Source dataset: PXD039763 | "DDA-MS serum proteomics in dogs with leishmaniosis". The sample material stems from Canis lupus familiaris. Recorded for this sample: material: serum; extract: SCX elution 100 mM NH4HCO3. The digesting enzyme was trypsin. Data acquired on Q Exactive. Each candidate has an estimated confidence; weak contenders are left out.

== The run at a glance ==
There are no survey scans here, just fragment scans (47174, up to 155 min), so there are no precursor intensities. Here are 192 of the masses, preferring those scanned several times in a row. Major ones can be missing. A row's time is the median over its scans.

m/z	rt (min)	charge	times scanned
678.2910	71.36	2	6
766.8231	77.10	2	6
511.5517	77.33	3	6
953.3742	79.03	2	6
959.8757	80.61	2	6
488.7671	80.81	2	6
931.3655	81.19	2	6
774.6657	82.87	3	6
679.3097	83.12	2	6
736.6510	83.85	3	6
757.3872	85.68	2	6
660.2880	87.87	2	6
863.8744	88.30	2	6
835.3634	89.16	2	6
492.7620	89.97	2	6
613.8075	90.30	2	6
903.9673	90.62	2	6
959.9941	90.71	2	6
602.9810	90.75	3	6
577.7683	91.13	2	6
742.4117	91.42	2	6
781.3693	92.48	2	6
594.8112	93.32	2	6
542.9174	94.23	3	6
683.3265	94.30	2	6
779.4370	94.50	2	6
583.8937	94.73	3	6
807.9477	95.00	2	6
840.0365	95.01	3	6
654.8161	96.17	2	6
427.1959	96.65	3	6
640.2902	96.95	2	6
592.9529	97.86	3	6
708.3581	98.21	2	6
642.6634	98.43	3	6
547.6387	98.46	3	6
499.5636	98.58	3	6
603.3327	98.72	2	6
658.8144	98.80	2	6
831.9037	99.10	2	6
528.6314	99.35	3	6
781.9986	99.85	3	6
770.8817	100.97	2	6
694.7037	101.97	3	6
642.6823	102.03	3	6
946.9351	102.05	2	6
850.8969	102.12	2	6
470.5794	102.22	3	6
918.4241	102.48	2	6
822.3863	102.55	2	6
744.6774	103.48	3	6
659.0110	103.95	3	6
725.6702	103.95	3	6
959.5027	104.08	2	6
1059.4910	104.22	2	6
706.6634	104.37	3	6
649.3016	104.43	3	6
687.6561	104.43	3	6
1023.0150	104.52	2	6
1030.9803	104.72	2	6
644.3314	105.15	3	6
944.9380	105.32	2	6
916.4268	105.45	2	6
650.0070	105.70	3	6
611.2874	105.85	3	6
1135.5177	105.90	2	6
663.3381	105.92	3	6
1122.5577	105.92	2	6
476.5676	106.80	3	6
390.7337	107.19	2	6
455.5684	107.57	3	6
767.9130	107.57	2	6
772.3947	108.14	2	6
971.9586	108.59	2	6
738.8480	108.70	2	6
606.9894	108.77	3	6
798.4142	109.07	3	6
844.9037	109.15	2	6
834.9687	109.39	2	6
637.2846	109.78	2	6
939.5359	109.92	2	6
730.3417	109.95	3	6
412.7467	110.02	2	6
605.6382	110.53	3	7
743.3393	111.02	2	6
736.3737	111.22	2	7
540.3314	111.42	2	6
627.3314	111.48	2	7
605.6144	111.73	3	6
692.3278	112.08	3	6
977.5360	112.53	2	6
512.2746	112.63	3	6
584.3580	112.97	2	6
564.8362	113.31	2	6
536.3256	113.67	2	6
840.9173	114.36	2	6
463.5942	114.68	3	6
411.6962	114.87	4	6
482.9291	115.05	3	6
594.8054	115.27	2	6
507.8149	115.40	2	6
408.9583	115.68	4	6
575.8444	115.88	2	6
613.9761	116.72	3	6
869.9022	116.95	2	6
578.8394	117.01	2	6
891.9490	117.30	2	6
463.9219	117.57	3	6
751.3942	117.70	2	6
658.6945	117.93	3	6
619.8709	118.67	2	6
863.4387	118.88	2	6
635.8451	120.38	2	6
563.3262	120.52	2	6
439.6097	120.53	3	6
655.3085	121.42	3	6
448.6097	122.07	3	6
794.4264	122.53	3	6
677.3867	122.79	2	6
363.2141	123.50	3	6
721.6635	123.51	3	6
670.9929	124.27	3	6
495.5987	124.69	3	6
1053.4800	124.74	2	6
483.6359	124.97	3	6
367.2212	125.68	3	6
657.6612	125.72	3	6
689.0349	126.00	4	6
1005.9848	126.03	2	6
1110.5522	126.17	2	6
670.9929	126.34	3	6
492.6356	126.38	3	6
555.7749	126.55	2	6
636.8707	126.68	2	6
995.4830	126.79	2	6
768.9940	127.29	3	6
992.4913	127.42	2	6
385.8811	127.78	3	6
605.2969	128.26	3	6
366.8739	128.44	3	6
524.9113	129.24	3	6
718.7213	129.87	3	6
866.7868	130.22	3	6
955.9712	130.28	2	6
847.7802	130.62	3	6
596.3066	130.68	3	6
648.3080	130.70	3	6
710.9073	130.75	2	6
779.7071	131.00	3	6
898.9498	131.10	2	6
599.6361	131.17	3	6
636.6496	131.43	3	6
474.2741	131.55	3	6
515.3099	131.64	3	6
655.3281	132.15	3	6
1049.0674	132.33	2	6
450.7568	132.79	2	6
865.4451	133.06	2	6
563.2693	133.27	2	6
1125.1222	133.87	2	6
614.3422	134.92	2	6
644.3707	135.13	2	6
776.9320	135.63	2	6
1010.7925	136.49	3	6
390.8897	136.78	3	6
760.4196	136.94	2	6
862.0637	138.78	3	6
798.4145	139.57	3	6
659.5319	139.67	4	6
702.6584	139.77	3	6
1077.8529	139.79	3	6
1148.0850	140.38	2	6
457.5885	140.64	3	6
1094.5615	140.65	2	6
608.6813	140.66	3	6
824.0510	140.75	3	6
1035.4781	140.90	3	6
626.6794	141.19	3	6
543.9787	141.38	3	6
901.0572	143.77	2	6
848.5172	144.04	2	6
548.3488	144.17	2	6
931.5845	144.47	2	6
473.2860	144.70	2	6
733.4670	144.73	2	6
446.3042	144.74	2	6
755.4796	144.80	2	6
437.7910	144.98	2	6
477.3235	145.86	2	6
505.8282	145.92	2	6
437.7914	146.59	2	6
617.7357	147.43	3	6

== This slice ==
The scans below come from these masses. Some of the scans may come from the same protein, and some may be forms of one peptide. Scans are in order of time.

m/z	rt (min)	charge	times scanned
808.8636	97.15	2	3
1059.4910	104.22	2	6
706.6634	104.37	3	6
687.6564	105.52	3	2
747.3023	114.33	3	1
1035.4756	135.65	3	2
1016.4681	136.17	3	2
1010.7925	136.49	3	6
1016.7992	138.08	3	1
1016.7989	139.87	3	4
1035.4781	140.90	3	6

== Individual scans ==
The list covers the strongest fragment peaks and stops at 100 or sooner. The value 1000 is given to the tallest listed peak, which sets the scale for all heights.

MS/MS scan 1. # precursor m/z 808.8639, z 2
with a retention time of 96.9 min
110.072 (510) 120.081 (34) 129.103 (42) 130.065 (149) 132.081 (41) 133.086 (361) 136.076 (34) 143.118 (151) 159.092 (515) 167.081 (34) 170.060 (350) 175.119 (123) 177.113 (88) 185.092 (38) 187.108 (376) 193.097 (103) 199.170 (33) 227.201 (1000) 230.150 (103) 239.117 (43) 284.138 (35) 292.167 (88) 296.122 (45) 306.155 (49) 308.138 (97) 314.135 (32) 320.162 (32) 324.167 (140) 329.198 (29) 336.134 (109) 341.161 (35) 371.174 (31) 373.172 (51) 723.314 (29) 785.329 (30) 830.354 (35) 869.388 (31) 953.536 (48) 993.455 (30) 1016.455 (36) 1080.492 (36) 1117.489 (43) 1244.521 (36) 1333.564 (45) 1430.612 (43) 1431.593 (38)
Candidates, best first: {"WPSETFTC[Carbamidomethyl]NVAHPA": "99%"}
Source protein: Ig-like domain-containing protein (A0A8I3P2N6)
Interpreted peaks: 110.072 (Imm-H); 120.081 (Imm-F); 159.092 (Imm-W); 187.108 (y2); 284.138 (b2); 296.122 (int PSE-H2O); 306.155 (y3-H2O); 314.135 (int PSE); 324.167 (y3); 371.174 (b3); 869.388 (y8); 1016.455 (y9); 1117.489 (y10); 1333.564 (y12); 1430.612 (b12)

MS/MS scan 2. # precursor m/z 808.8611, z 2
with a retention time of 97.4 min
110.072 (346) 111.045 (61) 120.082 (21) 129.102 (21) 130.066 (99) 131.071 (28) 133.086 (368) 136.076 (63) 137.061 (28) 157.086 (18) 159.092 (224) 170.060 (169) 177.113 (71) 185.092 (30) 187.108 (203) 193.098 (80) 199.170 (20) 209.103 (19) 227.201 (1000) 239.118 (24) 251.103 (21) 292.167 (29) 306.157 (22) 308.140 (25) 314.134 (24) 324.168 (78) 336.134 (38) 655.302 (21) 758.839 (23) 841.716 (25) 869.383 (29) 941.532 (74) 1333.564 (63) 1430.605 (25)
Same precursor as scan 1. Recurring here: scan 1's b12, y2, y3, y8 and y12.
Candidates, best first: {"WPSETFTC[Carbamidomethyl]NVAHPA": "70%"}
Source protein: Ig-like domain-containing protein (A0A8I3P2N6), if the peptide is right
Interpreted peaks: 110.072 (Imm-H); 120.082 (Imm-F); 159.092 (Imm-W); 187.108 (y2); 306.157 (y3-H2O); 314.134 (int PSE); 324.168 (y3); 869.383 (y8); 1333.564 (y12); 1430.605 (b12)

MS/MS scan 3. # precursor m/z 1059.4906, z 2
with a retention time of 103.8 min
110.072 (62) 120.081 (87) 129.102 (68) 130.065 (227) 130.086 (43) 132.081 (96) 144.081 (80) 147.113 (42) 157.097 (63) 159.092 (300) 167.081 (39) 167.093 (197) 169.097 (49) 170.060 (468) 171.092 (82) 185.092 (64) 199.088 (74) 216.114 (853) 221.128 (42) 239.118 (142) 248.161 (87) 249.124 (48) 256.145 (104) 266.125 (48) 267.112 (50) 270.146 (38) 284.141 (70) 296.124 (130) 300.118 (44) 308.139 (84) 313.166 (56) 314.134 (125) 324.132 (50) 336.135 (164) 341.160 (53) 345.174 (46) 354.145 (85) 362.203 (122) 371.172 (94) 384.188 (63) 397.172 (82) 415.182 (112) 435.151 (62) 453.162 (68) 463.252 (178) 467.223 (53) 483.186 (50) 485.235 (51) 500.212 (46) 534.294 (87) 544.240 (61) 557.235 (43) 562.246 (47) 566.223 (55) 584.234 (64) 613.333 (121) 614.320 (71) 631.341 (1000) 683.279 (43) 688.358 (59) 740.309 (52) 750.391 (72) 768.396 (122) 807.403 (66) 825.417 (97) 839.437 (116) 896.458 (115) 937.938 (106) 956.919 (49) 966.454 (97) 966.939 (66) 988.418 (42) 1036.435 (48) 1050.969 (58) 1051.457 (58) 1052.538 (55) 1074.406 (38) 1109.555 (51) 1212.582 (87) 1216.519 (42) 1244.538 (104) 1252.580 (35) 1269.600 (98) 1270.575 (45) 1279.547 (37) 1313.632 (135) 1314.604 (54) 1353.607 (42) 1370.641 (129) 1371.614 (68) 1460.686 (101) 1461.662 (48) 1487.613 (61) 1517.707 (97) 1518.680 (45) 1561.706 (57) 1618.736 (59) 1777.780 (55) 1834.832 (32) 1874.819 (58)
Candidates, best first: {"WPSETFTC[Carbamidomethyl]NVAH[Carbamidomethyl]PATNTK": "35%"}
Source protein: Ig-like domain-containing protein (A0A8I3P2N6), if the peptide is right
Interpreted peaks: 110.072 (Imm-H); 120.081 (Imm-F); 129.102 (y1-H2O); 130.086 (y1-NH3); 147.113 (y1); 159.092 (Imm-W); 248.161 (y2); 256.145 (a2); 266.125 (b2-H2O); 270.146 (int PAT); 284.141 (b2); 296.124 (int PSE-H2O); 314.134 (int PSE); 345.174 (y3-NH3); 362.203 (y3); 371.172 (b3); 384.188 (int PATN); 415.182 (int PSET); 463.252 (y4); 485.235 (int PATNT); 500.212 (b4); 534.294 (y5); 562.246 (int PSETF); 613.333 (y6-H2O); 614.320 (y6-NH3); 631.341 (y6); 807.403 (y7-H2O); 825.417 (y7); 896.458 (y8); 966.454 (y17²⁺); 1050.969 (precursor-NH3²⁺); 1109.555 (y10); 1252.580 (y11-NH3); 1269.600 (y11); 1353.607 (y12-NH3); 1370.641 (y12); 1487.613 (b12); 1517.707 (y13); 1618.736 (y14); 1834.832 (y16)

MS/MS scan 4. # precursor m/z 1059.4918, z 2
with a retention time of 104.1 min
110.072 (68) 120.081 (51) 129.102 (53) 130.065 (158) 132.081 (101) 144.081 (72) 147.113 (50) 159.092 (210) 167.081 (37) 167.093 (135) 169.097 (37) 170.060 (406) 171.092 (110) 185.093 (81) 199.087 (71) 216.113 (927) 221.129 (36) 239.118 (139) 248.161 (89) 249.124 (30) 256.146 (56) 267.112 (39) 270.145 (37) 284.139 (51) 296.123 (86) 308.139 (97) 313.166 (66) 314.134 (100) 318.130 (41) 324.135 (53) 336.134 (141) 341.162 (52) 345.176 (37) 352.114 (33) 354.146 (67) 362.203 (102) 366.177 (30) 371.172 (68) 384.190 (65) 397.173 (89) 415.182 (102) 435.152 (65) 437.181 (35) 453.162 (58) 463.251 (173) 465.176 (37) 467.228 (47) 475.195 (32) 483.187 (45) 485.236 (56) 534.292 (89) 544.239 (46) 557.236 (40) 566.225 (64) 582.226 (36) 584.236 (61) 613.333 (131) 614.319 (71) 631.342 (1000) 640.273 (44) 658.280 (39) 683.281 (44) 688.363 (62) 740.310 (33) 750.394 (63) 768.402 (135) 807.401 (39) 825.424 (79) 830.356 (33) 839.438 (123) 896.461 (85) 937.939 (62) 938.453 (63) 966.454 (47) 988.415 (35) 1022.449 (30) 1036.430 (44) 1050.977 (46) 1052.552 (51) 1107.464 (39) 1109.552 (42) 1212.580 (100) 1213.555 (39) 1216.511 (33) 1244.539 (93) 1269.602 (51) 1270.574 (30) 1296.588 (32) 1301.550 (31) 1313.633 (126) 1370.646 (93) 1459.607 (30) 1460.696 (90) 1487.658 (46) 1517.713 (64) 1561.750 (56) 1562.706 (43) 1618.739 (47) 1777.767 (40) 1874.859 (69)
Candidates, best first: {"WPSE[Carbamidomethyl]TFTC[Carbamidomethyl]NVAHPATNTK": "60%", "[Carbamidomethyl]-WPSETFTC[Carbamidomethyl]NVAHPATNTK": "10%"}
Source protein: Ig-like domain-containing protein (A0A8I3P2N6), if the peptide is right
Interpreted peaks for the leading candidate: 110.072 (Imm-H); 120.081 (Imm-F); 129.102 (y1-H2O); 147.113 (y1); 159.092 (Imm-W); 248.161 (y2); 256.146 (a2); 270.145 (int PAT); 284.139 (b2); 345.176 (y3-NH3); 362.203 (y3); 371.172 (b3); 384.190 (int PATN); 463.251 (y4); 475.195 (int TC[Carbamidomethyl]NV); 485.236 (int PATNT); 534.292 (y5); 557.236 (b4); 613.333 (y6-H2O); 614.319 (y6-NH3); 631.342 (y6); 640.273 (b5-H2O); 658.280 (b5); 750.394 (y7-H2O); 768.402 (y7); 839.438 (y8); 966.454 (y17²⁺); 1050.977 (precursor-NH3²⁺); 1052.552 (y10); 1212.580 (y11); 1313.633 (y12); 1460.696 (y13); 1561.750 (y14)

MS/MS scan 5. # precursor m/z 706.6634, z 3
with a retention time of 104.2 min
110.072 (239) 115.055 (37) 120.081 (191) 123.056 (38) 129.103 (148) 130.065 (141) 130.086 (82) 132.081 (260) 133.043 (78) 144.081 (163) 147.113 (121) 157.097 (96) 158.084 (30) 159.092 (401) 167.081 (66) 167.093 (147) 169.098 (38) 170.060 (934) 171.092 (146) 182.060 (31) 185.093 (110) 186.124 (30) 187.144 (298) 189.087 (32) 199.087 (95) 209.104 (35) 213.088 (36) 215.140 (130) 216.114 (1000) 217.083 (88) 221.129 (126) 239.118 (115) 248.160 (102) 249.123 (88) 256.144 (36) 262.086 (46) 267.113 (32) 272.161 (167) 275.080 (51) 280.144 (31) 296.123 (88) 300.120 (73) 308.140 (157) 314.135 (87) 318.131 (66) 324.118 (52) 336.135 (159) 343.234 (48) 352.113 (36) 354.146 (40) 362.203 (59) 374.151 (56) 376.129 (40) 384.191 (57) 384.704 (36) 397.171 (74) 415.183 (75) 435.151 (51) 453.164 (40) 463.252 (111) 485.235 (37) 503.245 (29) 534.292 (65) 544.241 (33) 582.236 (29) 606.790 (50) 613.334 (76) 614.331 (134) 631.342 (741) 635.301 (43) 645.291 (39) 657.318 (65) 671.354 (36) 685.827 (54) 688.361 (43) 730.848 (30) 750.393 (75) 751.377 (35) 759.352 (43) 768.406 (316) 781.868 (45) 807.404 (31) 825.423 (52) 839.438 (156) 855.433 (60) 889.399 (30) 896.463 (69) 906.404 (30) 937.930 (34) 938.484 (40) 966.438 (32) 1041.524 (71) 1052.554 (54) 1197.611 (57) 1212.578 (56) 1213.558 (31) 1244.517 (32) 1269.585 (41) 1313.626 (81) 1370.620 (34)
Candidates, best first: unknown

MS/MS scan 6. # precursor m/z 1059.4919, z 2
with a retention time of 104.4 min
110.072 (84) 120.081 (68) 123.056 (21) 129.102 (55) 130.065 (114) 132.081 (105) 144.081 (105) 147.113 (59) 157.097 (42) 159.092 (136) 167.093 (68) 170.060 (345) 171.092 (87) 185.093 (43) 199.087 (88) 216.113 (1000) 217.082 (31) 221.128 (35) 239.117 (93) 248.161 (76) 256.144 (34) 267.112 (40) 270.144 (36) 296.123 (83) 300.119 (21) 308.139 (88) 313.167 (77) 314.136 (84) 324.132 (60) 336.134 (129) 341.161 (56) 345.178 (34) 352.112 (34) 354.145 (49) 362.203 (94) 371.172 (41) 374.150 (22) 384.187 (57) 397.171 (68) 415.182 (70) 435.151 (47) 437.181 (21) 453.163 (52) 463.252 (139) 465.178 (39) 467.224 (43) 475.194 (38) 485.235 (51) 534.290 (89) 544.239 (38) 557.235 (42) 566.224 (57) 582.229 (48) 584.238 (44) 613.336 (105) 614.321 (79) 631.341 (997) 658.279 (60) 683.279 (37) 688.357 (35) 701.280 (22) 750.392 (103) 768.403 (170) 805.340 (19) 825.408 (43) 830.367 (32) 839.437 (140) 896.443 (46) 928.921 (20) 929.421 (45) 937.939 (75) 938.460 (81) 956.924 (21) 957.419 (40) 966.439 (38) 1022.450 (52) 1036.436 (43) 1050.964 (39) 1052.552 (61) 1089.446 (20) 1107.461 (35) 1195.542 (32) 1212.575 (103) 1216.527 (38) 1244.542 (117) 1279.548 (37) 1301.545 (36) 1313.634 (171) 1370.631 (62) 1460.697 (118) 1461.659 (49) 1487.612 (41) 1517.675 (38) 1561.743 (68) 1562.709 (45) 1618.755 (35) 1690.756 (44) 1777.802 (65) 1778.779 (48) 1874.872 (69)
Candidates, best first: {"[Carbamidomethyl]-WPSETFTC[Carbamidomethyl]NVAHPATNTK": "85%"}
Source protein: Ig-like domain-containing protein (A0A8I3P2N6)
Interpreted peaks: 110.072 (Imm-H); 120.081 (Imm-F); 129.102 (y1-H2O); 147.113 (y1); 157.097 (int PS-CO); 159.092 (Imm-W); 185.093 (int PS); 216.113 (a1); 217.082 (int SE); 248.161 (y2); 270.144 (int PAT); 296.123 (int PSE-H2O); 313.167 (a2); 314.136 (int PSE); 341.161 (b2); 345.178 (y3-NH3); 362.203 (y3); 374.150 (int C[Carbamidomethyl]NV); 384.187 (int PATN); 415.182 (int PSET); 463.252 (y4); 475.194 (int TC[Carbamidomethyl]NV); 485.235 (int PATNT); 534.290 (y5); 557.235 (b4); 613.336 (y6-H2O); 614.321 (y6-NH3); 631.341 (y6); 658.279 (b5); 750.392 (y7-H2O); 768.403 (y7); 839.437 (y8); 929.421 (y17-NH3²⁺); 937.939 (y17²⁺); 1052.552 (y10); 1195.542 (y11-NH3); 1212.575 (y11); 1279.548 (b10); 1313.634 (y12); 1460.697 (y13); 1561.743 (y14); 1777.802 (y16); 1874.872 (y17)

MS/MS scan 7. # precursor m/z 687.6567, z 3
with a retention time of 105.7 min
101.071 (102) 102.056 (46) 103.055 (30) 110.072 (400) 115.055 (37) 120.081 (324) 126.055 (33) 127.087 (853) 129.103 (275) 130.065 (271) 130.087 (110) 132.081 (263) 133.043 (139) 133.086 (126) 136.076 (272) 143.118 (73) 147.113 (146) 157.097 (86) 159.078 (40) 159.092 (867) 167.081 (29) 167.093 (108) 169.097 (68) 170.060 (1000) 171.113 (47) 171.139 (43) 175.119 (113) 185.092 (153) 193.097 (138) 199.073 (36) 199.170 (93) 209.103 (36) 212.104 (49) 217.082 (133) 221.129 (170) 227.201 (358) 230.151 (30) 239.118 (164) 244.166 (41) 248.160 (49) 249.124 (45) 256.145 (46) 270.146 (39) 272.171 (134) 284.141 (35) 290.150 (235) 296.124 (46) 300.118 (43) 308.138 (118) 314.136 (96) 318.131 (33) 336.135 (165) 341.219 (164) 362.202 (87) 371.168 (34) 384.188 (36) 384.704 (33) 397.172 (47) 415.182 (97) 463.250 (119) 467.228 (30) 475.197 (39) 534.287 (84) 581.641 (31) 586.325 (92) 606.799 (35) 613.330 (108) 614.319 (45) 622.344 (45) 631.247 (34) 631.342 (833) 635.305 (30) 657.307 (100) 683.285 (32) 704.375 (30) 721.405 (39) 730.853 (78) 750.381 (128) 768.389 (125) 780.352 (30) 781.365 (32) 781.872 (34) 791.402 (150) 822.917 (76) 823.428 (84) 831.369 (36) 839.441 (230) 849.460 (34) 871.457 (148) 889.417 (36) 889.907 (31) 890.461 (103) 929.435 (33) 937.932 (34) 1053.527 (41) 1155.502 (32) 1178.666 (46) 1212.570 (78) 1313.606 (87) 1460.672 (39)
Compared with scan 6, this peptide measures about 57.02 Da lighter. The peaks in common include scan 6's y5, y6, y7, y8, y11, y12, y13 and y17²⁺. Moved by the same mass: that scan's b2 to 284.141.
Candidates, best first: {"WPSETFTC[Carbamidomethyl]NVAHPATNTK": "99%"}
Source protein: Ig-like domain-containing protein (A0A8I3P2N6)
Interpreted peaks: 102.056 (Imm-E); 110.072 (Imm-H); 120.081 (Imm-F); 129.103 (y1-H2O); 130.087 (y1-NH3); 133.043 (Imm-C(cam)); 147.113 (y1); 159.092 (Imm-W); 230.151 (y2-H2O); 248.160 (y2); 256.145 (a2); 270.146 (int PAT); 284.141 (b2); 296.124 (int PSE-H2O); 300.118 (int SET-H2O); 314.136 (int PSE); 318.131 (int SET); 362.202 (y3); 371.168 (b3); 384.188 (int PATN); 384.704 (y7²⁺); 415.182 (int PSET); 463.250 (y4); 475.197 (int TC[Carbamidomethyl]NV); 534.287 (y5); 606.799 (y11²⁺); 613.330 (y6-H2O); 614.319 (y6-NH3); 631.342 (y6); 657.307 (y12²⁺); 730.853 (y13²⁺); 750.381 (y7-H2O); 768.389 (y7); 781.365 (y14²⁺); 781.872 (y14²⁺+i); 831.369 (b7-H2O); 839.441 (y8); 889.417 (y16²⁺); 929.435 (y17-NH3²⁺); 937.932 (y17²⁺); 1212.570 (y11); 1313.606 (y12); 1460.672 (y13)

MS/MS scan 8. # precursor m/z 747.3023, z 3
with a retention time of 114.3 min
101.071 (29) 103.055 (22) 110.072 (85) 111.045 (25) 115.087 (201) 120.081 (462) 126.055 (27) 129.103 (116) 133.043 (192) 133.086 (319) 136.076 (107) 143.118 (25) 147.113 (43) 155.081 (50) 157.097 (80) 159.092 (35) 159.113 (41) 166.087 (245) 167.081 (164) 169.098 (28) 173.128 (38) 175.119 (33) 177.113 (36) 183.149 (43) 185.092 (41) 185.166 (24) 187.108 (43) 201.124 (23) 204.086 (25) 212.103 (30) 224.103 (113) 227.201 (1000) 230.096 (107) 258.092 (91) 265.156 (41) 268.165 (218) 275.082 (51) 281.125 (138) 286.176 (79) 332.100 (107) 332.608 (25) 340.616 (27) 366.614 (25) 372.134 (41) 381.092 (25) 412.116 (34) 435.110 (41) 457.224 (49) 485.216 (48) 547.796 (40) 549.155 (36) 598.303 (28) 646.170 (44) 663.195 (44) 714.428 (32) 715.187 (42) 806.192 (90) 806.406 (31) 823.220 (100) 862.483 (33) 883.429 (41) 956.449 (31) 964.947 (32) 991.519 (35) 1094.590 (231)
Candidates, best first: {"C[Carbamidomethyl]NC[Carbamidomethyl]NNC[Carbamidomethyl]PC[Carbamidomethyl]PGC[Carbamidomethyl]GLLGGPSVF": "90%"}
Source protein: Ig-like domain-containing protein (A0A8I3P2N6)
Interpreted peaks: 120.081 (Imm-F); 133.043 (a1); 166.087 (y1); 212.103 (int GGP); 265.156 (y2); 275.082 (b2); 372.134 (int NC[Carbamidomethyl]P); 435.110 (b3); 485.216 (int PGC[Carbamidomethyl]GL); 549.155 (b4); 598.303 (int PGC[Carbamidomethyl]GLL); 646.170 (b5-NH3); 663.195 (b5); 806.192 (b6-NH3); 823.220 (b6)

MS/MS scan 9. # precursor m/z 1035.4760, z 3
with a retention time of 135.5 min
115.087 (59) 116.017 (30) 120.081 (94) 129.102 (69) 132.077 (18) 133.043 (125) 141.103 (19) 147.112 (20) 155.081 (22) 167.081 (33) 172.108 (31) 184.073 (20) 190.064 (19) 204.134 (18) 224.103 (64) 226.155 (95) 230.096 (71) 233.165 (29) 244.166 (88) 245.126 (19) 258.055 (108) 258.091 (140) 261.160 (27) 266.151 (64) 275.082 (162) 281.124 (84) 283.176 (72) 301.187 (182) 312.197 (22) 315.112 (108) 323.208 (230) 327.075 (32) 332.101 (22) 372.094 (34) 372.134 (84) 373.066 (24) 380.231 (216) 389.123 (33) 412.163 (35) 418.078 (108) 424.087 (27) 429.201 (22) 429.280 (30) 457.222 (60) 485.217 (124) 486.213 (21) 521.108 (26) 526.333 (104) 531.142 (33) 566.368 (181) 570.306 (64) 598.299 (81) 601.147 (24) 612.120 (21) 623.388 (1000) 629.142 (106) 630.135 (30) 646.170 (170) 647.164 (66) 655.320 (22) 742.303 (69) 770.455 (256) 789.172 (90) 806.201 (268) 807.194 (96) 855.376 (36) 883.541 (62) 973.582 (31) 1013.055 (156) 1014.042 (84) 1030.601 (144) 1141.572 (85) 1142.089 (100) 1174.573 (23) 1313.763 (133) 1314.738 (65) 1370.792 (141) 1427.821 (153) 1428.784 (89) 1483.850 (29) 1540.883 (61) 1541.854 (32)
Candidates, best first: {"C[Carbamidomethyl]NC[Carbamidomethyl]NNC[Carbamidomethyl]PC[Carbamidomethyl]PGC[Carbamidomethyl]GLLGGPSVFIFPPK[Carbamidomethyl]PK": "65%"}
Source protein: Ig-like domain-containing protein (A0A8I3P2N6), if the peptide is right
Interpreted peaks: 120.081 (Imm-F); 129.102 (y1-H2O); 133.043 (a1); 147.112 (y1); 155.081 (int PG); 226.155 (y2-H2O); 230.096 (int C[Carbamidomethyl]P-CO); 233.165 (int FI-CO); 244.166 (y2); 245.126 (int FP); 258.055 (b2-NH3); 258.091 (int C[Carbamidomethyl]P); 261.160 (int FI); 275.082 (b2); 283.176 (int PK[Carbamidomethyl]); 312.197 (y5²⁺); 315.112 (int C[Carbamidomethyl]PG); 372.134 (int NC[Carbamidomethyl]P); 380.231 (int PPK[Carbamidomethyl]); 389.123 (int NC[Carbamidomethyl]N); 412.163 (int PC[Carbamidomethyl]PG); 418.078 (b3-NH3); 429.280 (y3); 485.217 (int PGC[Carbamidomethyl]GL); 526.333 (y4); 531.142 (b4-H2O); 598.299 (int PGC[Carbamidomethyl]GLL); 623.388 (y5); 646.170 (b5-NH3); 770.455 (y6); 806.201 (b6-NH3); 883.541 (y7); 1013.055 (y19²⁺); 1030.601 (y8); 1313.763 (y11); 1370.792 (y12); 1427.821 (y13); 1540.883 (y14)

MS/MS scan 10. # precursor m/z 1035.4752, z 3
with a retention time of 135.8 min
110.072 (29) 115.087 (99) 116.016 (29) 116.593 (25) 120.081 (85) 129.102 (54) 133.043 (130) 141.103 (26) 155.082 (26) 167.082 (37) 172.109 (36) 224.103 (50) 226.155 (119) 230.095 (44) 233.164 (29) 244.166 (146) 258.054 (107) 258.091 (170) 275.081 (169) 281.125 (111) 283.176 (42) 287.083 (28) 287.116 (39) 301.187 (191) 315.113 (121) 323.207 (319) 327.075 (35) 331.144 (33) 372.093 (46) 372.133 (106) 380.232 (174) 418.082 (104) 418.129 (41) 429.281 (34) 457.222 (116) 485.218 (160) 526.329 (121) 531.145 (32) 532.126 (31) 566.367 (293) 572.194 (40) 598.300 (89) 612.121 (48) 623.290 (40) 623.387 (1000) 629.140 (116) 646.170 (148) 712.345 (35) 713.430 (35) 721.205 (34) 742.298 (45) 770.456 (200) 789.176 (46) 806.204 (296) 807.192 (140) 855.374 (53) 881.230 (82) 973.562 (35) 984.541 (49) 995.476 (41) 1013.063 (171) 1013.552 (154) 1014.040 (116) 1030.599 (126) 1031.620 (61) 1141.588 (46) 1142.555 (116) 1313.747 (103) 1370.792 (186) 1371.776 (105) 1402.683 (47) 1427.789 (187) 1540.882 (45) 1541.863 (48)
Candidates, best first: {"C[Carbamidomethyl]NC[Carbamidomethyl]NNC[Carbamidomethyl]PC[Carbamidomethyl]PGC[Carbamidomethyl]GLLGGPSVFIFPPK[Carbamidomethyl]PK": "70%"}
Source protein: Ig-like domain-containing protein (A0A8I3P2N6), if the peptide is right
Interpreted peaks: 120.081 (Imm-F); 129.102 (y1-H2O); 133.043 (a1); 155.082 (int PG); 226.155 (y2-H2O); 230.095 (int C[Carbamidomethyl]P-CO); 244.166 (y2); 258.054 (b2-NH3); 258.091 (int C[Carbamidomethyl]P); 275.081 (b2); 283.176 (int PK[Carbamidomethyl]); 315.113 (int C[Carbamidomethyl]PG); 331.144 (int C[Carbamidomethyl]GL); 372.133 (int NC[Carbamidomethyl]P); 380.232 (int PPK[Carbamidomethyl]); 418.082 (b3-NH3); 429.281 (y3); 485.218 (int PGC[Carbamidomethyl]GL); 526.329 (y4); 531.145 (b4-H2O); 532.126 (b4-NH3); 572.194 (int PC[Carbamidomethyl]PGC[Carbamidomethyl]); 598.300 (int PGC[Carbamidomethyl]GLL); 623.387 (y5); 646.170 (b5-NH3); 770.456 (y6); 806.204 (b6-NH3); 1013.063 (y19²⁺); 1030.599 (y8); 1141.588 (y21²⁺); 1313.747 (y11); 1370.792 (y12); 1427.789 (y13); 1540.882 (y14)

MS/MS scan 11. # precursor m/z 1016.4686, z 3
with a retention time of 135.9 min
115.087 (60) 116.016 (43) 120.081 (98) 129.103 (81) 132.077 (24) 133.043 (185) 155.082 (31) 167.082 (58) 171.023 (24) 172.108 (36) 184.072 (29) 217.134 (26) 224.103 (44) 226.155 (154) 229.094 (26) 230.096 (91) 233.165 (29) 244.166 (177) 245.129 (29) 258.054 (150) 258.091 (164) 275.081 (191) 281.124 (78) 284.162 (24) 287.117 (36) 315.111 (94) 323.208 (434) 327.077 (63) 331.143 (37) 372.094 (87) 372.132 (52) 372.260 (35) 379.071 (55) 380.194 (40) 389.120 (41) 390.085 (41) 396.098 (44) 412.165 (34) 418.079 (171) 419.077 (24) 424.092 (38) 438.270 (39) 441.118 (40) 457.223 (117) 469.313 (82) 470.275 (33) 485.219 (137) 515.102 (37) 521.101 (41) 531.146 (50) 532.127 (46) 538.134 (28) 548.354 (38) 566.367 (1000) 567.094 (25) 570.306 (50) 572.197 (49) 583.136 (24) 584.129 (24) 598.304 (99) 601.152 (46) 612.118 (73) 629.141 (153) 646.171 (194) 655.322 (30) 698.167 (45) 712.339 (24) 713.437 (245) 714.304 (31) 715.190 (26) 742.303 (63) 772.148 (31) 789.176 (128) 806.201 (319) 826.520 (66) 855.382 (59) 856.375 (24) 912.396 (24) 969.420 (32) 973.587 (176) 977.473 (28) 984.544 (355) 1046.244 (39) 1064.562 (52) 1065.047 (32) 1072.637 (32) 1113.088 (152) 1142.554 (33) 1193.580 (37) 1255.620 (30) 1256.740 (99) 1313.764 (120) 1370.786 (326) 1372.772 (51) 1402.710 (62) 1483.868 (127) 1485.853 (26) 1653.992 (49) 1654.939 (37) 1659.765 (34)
Candidates, best first: {"C[Carbamidomethyl]NC[Carbamidomethyl]NNC[Carbamidomethyl]PC[Carbamidomethyl]PGC[Carbamidomethyl]GLLGGPSVFIFPPKPK": "98%"}
Source protein: Ig-like domain-containing protein (A0A8I3P2N6)
Interpreted peaks: 120.081 (Imm-F); 129.103 (y1-H2O); 133.043 (a1); 155.082 (int PG); 217.134 (int FP-CO); 226.155 (y2-H2O); 229.094 (int NN); 230.096 (int C[Carbamidomethyl]P-CO); 244.166 (y2); 245.129 (int FP); 258.054 (b2-NH3); 258.091 (int C[Carbamidomethyl]P); 275.081 (b2); 284.162 (int PSV); 315.111 (int C[Carbamidomethyl]PG); 323.208 (int PPK); 331.143 (int C[Carbamidomethyl]GL); 372.132 (int NC[Carbamidomethyl]P); 372.260 (y3); 412.165 (int PC[Carbamidomethyl]PG); 469.313 (y4); 470.275 (int FPPK); 485.219 (int PGC[Carbamidomethyl]GL); 531.146 (b4-H2O); 532.127 (b4-NH3); 566.367 (y5); 572.197 (int PC[Carbamidomethyl]PGC[Carbamidomethyl]); 598.304 (int PGC[Carbamidomethyl]GLL); 646.171 (b5-NH3); 713.437 (y6); 806.201 (b6-NH3); 826.520 (y7); 973.587 (y8); 984.544 (y19²⁺); 1064.562 (y20²⁺); 1113.088 (y21²⁺); 1256.740 (y11); 1313.764 (y12); 1370.786 (y13); 1483.868 (y14); 1653.992 (y16)

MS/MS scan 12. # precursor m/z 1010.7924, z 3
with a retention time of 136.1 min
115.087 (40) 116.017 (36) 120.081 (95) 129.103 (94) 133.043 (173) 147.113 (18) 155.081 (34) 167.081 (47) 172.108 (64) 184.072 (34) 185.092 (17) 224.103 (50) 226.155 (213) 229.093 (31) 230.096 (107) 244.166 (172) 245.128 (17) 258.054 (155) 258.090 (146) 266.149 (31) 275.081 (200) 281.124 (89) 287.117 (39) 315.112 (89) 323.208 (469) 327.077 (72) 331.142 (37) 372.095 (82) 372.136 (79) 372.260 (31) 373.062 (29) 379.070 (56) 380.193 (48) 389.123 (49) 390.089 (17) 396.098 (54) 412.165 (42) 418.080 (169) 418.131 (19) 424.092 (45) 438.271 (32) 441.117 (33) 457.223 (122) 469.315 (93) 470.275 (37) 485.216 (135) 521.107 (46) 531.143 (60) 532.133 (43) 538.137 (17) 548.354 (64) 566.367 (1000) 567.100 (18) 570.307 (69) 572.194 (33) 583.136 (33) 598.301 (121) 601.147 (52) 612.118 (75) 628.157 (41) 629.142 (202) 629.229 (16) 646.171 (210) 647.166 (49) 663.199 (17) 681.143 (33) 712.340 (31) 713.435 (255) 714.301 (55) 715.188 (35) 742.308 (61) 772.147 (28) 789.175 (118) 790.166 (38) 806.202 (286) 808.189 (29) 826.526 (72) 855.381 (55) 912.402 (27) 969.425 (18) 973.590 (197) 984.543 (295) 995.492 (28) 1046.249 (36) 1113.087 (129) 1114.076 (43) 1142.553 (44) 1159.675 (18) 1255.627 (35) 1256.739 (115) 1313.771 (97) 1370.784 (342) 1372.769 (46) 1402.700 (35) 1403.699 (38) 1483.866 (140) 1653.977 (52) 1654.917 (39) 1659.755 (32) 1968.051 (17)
Candidates, best first: {"C[Carbamidomethyl]NC[Carbamidomethyl]N[Ammonia-loss]NC[Carbamidomethyl]PC[Carbamidomethyl]PGC[Carbamidomethyl]GLLGGPSVFIFPPKPK": "30%", "C[Carbamidomethyl]NC[Carbamidomethyl]NN[Ammonia-loss]C[Carbamidomethyl]PC[Carbamidomethyl]PGC[Carbamidomethyl]GLLGGPSVFIFPPKPK": "30%", "C[Carbamidomethyl]N[Ammonia-loss]C[Carbamidomethyl]NNC[Carbamidomethyl]PC[Carbamidomethyl]PGC[Carbamidomethyl]GLLGGPSVFIFPPKPK": "15%"}
Source protein: Ig-like domain-containing protein (A0A8I3P2N6), if the peptide is right
Interpreted peaks for the leading candidate: 120.081 (Imm-F); 129.103 (y1-H2O); 133.043 (a1); 147.113 (y1); 155.081 (int PG); 167.081 (int PS-H2O); 185.092 (int PS); 226.155 (y2-H2O); 230.096 (int C[Carbamidomethyl]P-CO); 244.166 (y2); 245.128 (int FP); 258.054 (b2-NH3); 258.090 (int C[Carbamidomethyl]P); 275.081 (b2); 315.112 (int C[Carbamidomethyl]PG); 323.208 (int PPK); 331.142 (int C[Carbamidomethyl]GL); 372.095 (int NC[Carbamidomethyl]N[Ammonia-loss]); 372.136 (int NC[Carbamidomethyl]P); 372.260 (y3); 412.165 (int PC[Carbamidomethyl]PG); 418.080 (b3-NH3); 469.315 (y4); 470.275 (int FPPK); 485.216 (int PGC[Carbamidomethyl]GL); 532.133 (b4); 566.367 (y5); 572.194 (int PC[Carbamidomethyl]PGC[Carbamidomethyl]); 598.301 (int PGC[Carbamidomethyl]GLL); 628.157 (b5-H2O); 629.142 (b5-NH3); 646.171 (b5); 713.435 (y6); 789.175 (b6-NH3); 806.202 (b6); 826.526 (y7); 973.590 (y8); 984.543 (y19²⁺); 1046.249 (b8-NH3); 1113.087 (y21²⁺); 1159.675 (y10); 1256.739 (y11); 1313.771 (y12); 1370.784 (y13); 1483.866 (y14); 1653.977 (y16)

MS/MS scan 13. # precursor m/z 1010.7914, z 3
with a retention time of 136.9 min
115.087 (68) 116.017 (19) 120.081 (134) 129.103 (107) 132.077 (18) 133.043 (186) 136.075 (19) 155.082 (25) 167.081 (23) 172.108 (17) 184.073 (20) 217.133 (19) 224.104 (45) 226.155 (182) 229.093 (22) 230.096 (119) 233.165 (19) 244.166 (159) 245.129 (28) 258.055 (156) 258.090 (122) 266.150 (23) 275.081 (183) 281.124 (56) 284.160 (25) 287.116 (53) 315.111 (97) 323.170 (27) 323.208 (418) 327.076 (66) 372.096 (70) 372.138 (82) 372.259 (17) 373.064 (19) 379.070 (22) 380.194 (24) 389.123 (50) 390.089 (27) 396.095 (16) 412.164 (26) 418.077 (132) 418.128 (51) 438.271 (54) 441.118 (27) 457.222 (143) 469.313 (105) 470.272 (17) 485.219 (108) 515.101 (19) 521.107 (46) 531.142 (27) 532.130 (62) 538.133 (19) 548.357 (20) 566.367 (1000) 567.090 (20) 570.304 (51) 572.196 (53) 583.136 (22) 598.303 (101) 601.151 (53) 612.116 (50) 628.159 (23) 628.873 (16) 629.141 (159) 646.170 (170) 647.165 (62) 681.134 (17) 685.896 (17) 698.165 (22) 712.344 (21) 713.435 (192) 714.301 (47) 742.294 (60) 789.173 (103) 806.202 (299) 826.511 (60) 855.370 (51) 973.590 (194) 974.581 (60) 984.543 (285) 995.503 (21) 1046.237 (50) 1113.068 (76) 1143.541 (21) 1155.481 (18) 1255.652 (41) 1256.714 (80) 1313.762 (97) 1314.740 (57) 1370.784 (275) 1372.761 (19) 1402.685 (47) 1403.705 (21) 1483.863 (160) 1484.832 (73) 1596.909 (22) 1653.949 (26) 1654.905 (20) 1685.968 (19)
Candidates, best first: {"C[Carbamidomethyl]NC[Carbamidomethyl]N[Ammonia-loss]NC[Carbamidomethyl]PC[Carbamidomethyl]PGC[Carbamidomethyl]GLLGGPSVFIFPPKPK": "50%", "C[Carbamidomethyl]N[Ammonia-loss]C[Carbamidomethyl]NNC[Carbamidomethyl]PC[Carbamidomethyl]PGC[Carbamidomethyl]GLLGGPSVFIFPPKPK": "15%", "C[Carbamidomethyl]NC[Carbamidomethyl]NN[Ammonia-loss]C[Carbamidomethyl]PC[Carbamidomethyl]PGC[Carbamidomethyl]GLLGGPSVFIFPPKPK": "10%"}
Source protein: Ig-like domain-containing protein (A0A8I3P2N6), if the peptide is right
Interpreted peaks for the leading candidate: 120.081 (Imm-F); 129.103 (y1-H2O); 133.043 (a1); 155.082 (int PG); 217.133 (int FP-CO); 226.155 (y2-H2O); 230.096 (int C[Carbamidomethyl]P-CO); 244.166 (y2); 245.129 (int FP); 258.055 (b2-NH3); 258.090 (int C[Carbamidomethyl]P); 266.150 (int PSV-H2O); 275.081 (b2); 284.160 (int PSV); 315.111 (int C[Carbamidomethyl]PG); 323.208 (int PPK); 372.096 (int NC[Carbamidomethyl]N[Ammonia-loss]); 372.259 (y3); 412.164 (int PC[Carbamidomethyl]PG); 469.313 (y4); 485.219 (int PGC[Carbamidomethyl]GL); 515.101 (b4-NH3); 532.130 (b4); 566.367 (y5); 572.196 (int PC[Carbamidomethyl]PGC[Carbamidomethyl]); 598.303 (int PGC[Carbamidomethyl]GLL); 628.159 (b5-H2O); 628.873 (y11²⁺); 629.141 (b5-NH3); 646.170 (b5); 685.896 (y13²⁺); 713.435 (y6); 789.173 (b6-NH3); 806.202 (b6); 826.511 (y7); 973.590 (y8); 984.543 (y19²⁺); 1313.762 (y12); 1370.784 (y13); 1483.863 (y14)

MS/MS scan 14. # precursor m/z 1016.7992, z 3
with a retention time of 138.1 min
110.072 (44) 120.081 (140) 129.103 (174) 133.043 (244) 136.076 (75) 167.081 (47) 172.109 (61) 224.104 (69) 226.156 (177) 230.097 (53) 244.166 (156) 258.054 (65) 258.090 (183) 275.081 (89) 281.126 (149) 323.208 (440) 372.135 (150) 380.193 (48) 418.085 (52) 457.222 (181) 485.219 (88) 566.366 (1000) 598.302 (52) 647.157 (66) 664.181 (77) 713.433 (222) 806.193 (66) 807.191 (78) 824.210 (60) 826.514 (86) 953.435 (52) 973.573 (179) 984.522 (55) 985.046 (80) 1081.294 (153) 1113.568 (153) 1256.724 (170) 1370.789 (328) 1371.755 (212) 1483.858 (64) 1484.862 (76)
Compared with scan 11, this peptide measures about 0.99 Da heavier. The peaks in common include scan 11's y2, y5, y6, y7, y8, y11, y13 and y14.
Candidates, best first: {"C[Carbamidomethyl]NC[Carbamidomethyl]NN[Deamidated]C[Carbamidomethyl]PC[Carbamidomethyl]PGC[Carbamidomethyl]GLLGGPSVFIFPPKPK": "55%", "C[Carbamidomethyl]NC[Carbamidomethyl]N[Deamidated]NC[Carbamidomethyl]PC[Carbamidomethyl]PGC[Carbamidomethyl]GLLGGPSVFIFPPKPK": "30%"}
Source protein: Ig-like domain-containing protein (A0A8I3P2N6)
Interpreted peaks for the leading candidate: 120.081 (Imm-F); 129.103 (y1-H2O); 133.043 (a1); 226.156 (y2-H2O); 230.097 (int C[Carbamidomethyl]P-CO); 244.166 (y2); 258.054 (b2-NH3); 258.090 (int C[Carbamidomethyl]P); 275.081 (b2); 323.208 (int PPK); 372.135 (int PGC[Carbamidomethyl]G); 418.085 (b3-NH3); 485.219 (int PGC[Carbamidomethyl]GL); 566.366 (y5); 598.302 (int PGC[Carbamidomethyl]GLL); 647.157 (b5-NH3); 664.181 (b5); 713.433 (y6); 806.193 (b6-H2O); 807.191 (b6-NH3); 824.210 (b6); 826.514 (y7); 973.573 (y8); 1081.294 (b8); 1256.724 (y11); 1370.789 (y13); 1483.858 (y14); 1484.862 (y14+i)

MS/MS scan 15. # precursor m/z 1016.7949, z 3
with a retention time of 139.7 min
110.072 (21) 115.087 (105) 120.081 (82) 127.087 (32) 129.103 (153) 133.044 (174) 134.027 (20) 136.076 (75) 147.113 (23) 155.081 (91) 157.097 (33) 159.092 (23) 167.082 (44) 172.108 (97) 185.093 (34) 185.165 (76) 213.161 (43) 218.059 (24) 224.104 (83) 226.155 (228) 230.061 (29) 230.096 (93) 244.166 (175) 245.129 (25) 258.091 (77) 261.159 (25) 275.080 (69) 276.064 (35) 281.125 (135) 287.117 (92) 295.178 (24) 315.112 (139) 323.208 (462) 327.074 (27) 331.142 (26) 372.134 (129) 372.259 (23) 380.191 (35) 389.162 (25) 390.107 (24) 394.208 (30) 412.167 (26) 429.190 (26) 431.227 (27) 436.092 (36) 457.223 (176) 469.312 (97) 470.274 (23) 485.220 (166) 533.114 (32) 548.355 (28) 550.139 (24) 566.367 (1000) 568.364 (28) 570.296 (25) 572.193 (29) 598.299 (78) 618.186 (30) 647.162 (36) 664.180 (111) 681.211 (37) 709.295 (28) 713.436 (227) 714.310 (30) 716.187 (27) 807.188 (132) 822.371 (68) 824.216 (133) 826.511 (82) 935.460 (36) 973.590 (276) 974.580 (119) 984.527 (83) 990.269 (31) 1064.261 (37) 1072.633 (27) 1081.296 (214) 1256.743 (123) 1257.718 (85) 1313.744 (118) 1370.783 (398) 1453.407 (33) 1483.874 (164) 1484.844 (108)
Compared with scan 11, this peptide measures about 0.98 Da heavier. The peaks in common include scan 11's y6, y7, y8, y11, y12, y13, y14 and y19²⁺. Moved by the same mass: that scan's b2 to 276.064.
Candidates, best first: {"C[Carbamidomethyl]N[Deamidated]C[Carbamidomethyl]NNC[Carbamidomethyl]PC[Carbamidomethyl]PGC[Carbamidomethyl]GLLGGPSVFIFPPKPK": "85%", "C[Carbamidomethyl]NC[Carbamidomethyl]N[Deamidated]NC[Carbamidomethyl]PC[Carbamidomethyl]PGC[Carbamidomethyl]GLLGGPSVFIFPPKPK": "10%"}
Source protein: Ig-like domain-containing protein (A0A8I3P2N6)
Interpreted peaks for the leading candidate: 120.081 (Imm-F); 127.087 (int PG-CO); 129.103 (y1-H2O); 133.044 (a1); 147.113 (y1); 155.081 (int PG); 157.097 (int PS-CO); 167.082 (int PS-H2O); 185.093 (int PS); 218.059 (int GC[Carbamidomethyl]); 226.155 (y2-H2O); 230.096 (int C[Carbamidomethyl]P-CO); 244.166 (y2); 245.129 (int FP); 258.091 (int C[Carbamidomethyl]P); 261.159 (int FI); 275.080 (int C[Carbamidomethyl]N); 276.064 (b2); 315.112 (int C[Carbamidomethyl]PG); 323.208 (int PPK); 331.142 (int C[Carbamidomethyl]GL); 372.134 (int NC[Carbamidomethyl]P); 372.259 (y3); 390.107 (int N[Deamidated]C[Carbamidomethyl]N); 412.167 (int PC[Carbamidomethyl]PG); 431.227 (int PSVF); 436.092 (b3); 469.312 (y4); 470.274 (int FPPK); 485.220 (int PGC[Carbamidomethyl]GL); 533.114 (b4-NH3); 550.139 (b4); 566.367 (y5); 572.193 (int PC[Carbamidomethyl]PGC[Carbamidomethyl]); 598.299 (int PGC[Carbamidomethyl]GLL); 647.162 (b5-NH3); 664.180 (b5); 713.436 (y6); 807.188 (b6-NH3); 824.216 (b6); 826.511 (y7); 973.590 (y8); 984.527 (y19²⁺); 1064.261 (b8-NH3); 1081.296 (b8); 1256.743 (y11); 1313.744 (y12); 1370.783 (y13); 1483.874 (y14)

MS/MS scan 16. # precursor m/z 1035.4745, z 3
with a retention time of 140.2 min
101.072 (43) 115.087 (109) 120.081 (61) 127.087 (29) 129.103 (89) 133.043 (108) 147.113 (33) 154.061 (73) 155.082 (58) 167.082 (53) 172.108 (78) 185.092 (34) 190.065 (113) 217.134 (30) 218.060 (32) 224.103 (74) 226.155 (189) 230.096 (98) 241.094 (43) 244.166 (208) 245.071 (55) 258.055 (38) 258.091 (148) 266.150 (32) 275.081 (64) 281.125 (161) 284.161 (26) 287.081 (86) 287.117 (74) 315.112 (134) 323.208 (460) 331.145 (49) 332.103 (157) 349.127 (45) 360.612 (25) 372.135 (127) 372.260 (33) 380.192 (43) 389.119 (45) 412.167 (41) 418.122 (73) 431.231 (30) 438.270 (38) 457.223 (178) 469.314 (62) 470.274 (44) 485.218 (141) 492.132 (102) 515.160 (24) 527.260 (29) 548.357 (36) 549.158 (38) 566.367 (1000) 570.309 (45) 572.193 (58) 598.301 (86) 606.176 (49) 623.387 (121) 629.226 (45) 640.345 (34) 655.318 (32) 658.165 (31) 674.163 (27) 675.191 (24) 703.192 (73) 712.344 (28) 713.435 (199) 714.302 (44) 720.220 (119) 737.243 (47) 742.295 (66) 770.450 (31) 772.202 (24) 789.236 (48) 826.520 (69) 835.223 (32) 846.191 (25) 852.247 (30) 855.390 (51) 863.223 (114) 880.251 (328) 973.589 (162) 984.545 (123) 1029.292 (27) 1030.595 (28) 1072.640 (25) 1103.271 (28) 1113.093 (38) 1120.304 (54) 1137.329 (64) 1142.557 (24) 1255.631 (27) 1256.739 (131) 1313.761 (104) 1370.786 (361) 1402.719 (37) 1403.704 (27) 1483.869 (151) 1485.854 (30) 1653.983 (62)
Relative to scan 11, this peptide measures about 57.02 Da heavier. Recurring here: that scan's y8, y11, y12, y13, y14, y16, y19²⁺ and y21²⁺. Shifted by that mass: scan 11's b2 to 332.103.
Candidates, best first: {"[Carbamidomethyl]-C[Carbamidomethyl]NC[Carbamidomethyl]NNC[Carbamidomethyl]PC[Carbamidomethyl]PGC[Carbamidomethyl]GLLGGPSVFIFPPKPK": "90%"}
Source protein: Ig-like domain-containing protein (A0A8I3P2N6)
Interpreted peaks: 120.081 (Imm-F); 127.087 (int PG-CO); 129.103 (y1-H2O); 133.043 (Imm-C(cam)); 147.113 (y1); 155.082 (int PG); 167.082 (int PS-H2O); 185.092 (int PS); 190.065 (a1); 218.060 (b1); 226.155 (y2-H2O); 230.096 (int C[Carbamidomethyl]P-CO); 244.166 (y2); 258.091 (int C[Carbamidomethyl]P); 266.150 (int PSV-H2O); 275.081 (int NC[Carbamidomethyl]); 284.161 (int PSV); 315.112 (int C[Carbamidomethyl]PG); 323.208 (int PPK); 331.145 (int C[Carbamidomethyl]GL); 332.103 (b2); 372.135 (int NC[Carbamidomethyl]P); 372.260 (y3); 412.167 (int PC[Carbamidomethyl]PG); 418.122 (int C[Carbamidomethyl]PC[Carbamidomethyl]); 431.231 (int PSVF); 469.314 (y4); 470.274 (int FPPK); 485.218 (int PGC[Carbamidomethyl]GL); 492.132 (b3); 549.158 (int C[Carbamidomethyl]NNC[Carbamidomethyl]); 566.367 (y5); 572.193 (int PC[Carbamidomethyl]PGC[Carbamidomethyl]); 598.301 (int PGC[Carbamidomethyl]GLL); 606.176 (b4); 703.192 (b5-NH3); 713.435 (y6); 720.220 (b5); 826.520 (y7); 863.223 (b6-NH3); 880.251 (b6); 973.589 (y8); 984.545 (y19²⁺); 1113.093 (y21²⁺); 1120.304 (b8-NH3); 1137.329 (b8); 1256.739 (y11); 1313.761 (y12); 1370.786 (y13); 1483.869 (y14); 1653.983 (y16)

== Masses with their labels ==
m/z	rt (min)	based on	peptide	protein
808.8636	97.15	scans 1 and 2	WPSETFTC[Carbamidomethyl]NVAHPA	Ig-like domain-containing protein (A0A8I3P2N6)
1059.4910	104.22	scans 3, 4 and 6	[Carbamidomethyl]-WPSETFTC[Carbamidomethyl]NVAHPATNTK	Ig-like domain-containing protein (A0A8I3P2N6)
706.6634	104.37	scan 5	unknown	-
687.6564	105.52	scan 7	WPSETFTC[Carbamidomethyl]NVAHPATNTK	Ig-like domain-containing protein (A0A8I3P2N6)
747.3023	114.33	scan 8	C[Carbamidomethyl]NC[Carbamidomethyl]NNC[Carbamidomethyl]PC[Carbamidomethyl]PGC[Carbamidomethyl]GLLGGPSVF	Ig-like domain-containing protein (A0A8I3P2N6)
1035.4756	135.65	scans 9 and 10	C[Carbamidomethyl]NC[Carbamidomethyl]NNC[Carbamidomethyl]PC[Carbamidomethyl]PGC[Carbamidomethyl]GLLGGPSVFIFPPK[Carbamidomethyl]PK (uncertain)	Ig-like domain-containing protein (A0A8I3P2N6), if the peptide is right
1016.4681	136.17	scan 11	C[Carbamidomethyl]NC[Carbamidomethyl]NNC[Carbamidomethyl]PC[Carbamidomethyl]PGC[Carbamidomethyl]GLLGGPSVFIFPPKPK	Ig-like domain-containing protein (A0A8I3P2N6)
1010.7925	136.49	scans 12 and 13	C[Carbamidomethyl]NC[Carbamidomethyl]N[Ammonia-loss]NC[Carbamidomethyl]PC[Carbamidomethyl]PGC[Carbamidomethyl]GLLGGPSVFIFPPKPK (only a guess)	Ig-like domain-containing protein (A0A8I3P2N6), if the peptide is right
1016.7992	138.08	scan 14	C[Carbamidomethyl]NC[Carbamidomethyl]NN[Deamidated]C[Carbamidomethyl]PC[Carbamidomethyl]PGC[Carbamidomethyl]GLLGGPSVFIFPPKPK (site uncertain)	Ig-like domain-containing protein (A0A8I3P2N6)
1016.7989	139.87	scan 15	C[Carbamidomethyl]N[Deamidated]C[Carbamidomethyl]NNC[Carbamidomethyl]PC[Carbamidomethyl]PGC[Carbamidomethyl]GLLGGPSVFIFPPKPK (site uncertain)	Ig-like domain-containing protein (A0A8I3P2N6)
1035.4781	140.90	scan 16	[Carbamidomethyl]-C[Carbamidomethyl]NC[Carbamidomethyl]NNC[Carbamidomethyl]PC[Carbamidomethyl]PGC[Carbamidomethyl]GLLGGPSVFIFPPKPK	Ig-like domain-containing protein (A0A8I3P2N6)

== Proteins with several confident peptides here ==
- Scans 1, 6, 7, 8, 11, 14, 15 and 16: 4 peptides of Ig-like domain-containing protein (A0A8I3P2N6). These scans cover residues 215-232 and 245-271 of its 472 residues. Scans 2, 3, 4, 9, 10, 12 and 13 may belong here too.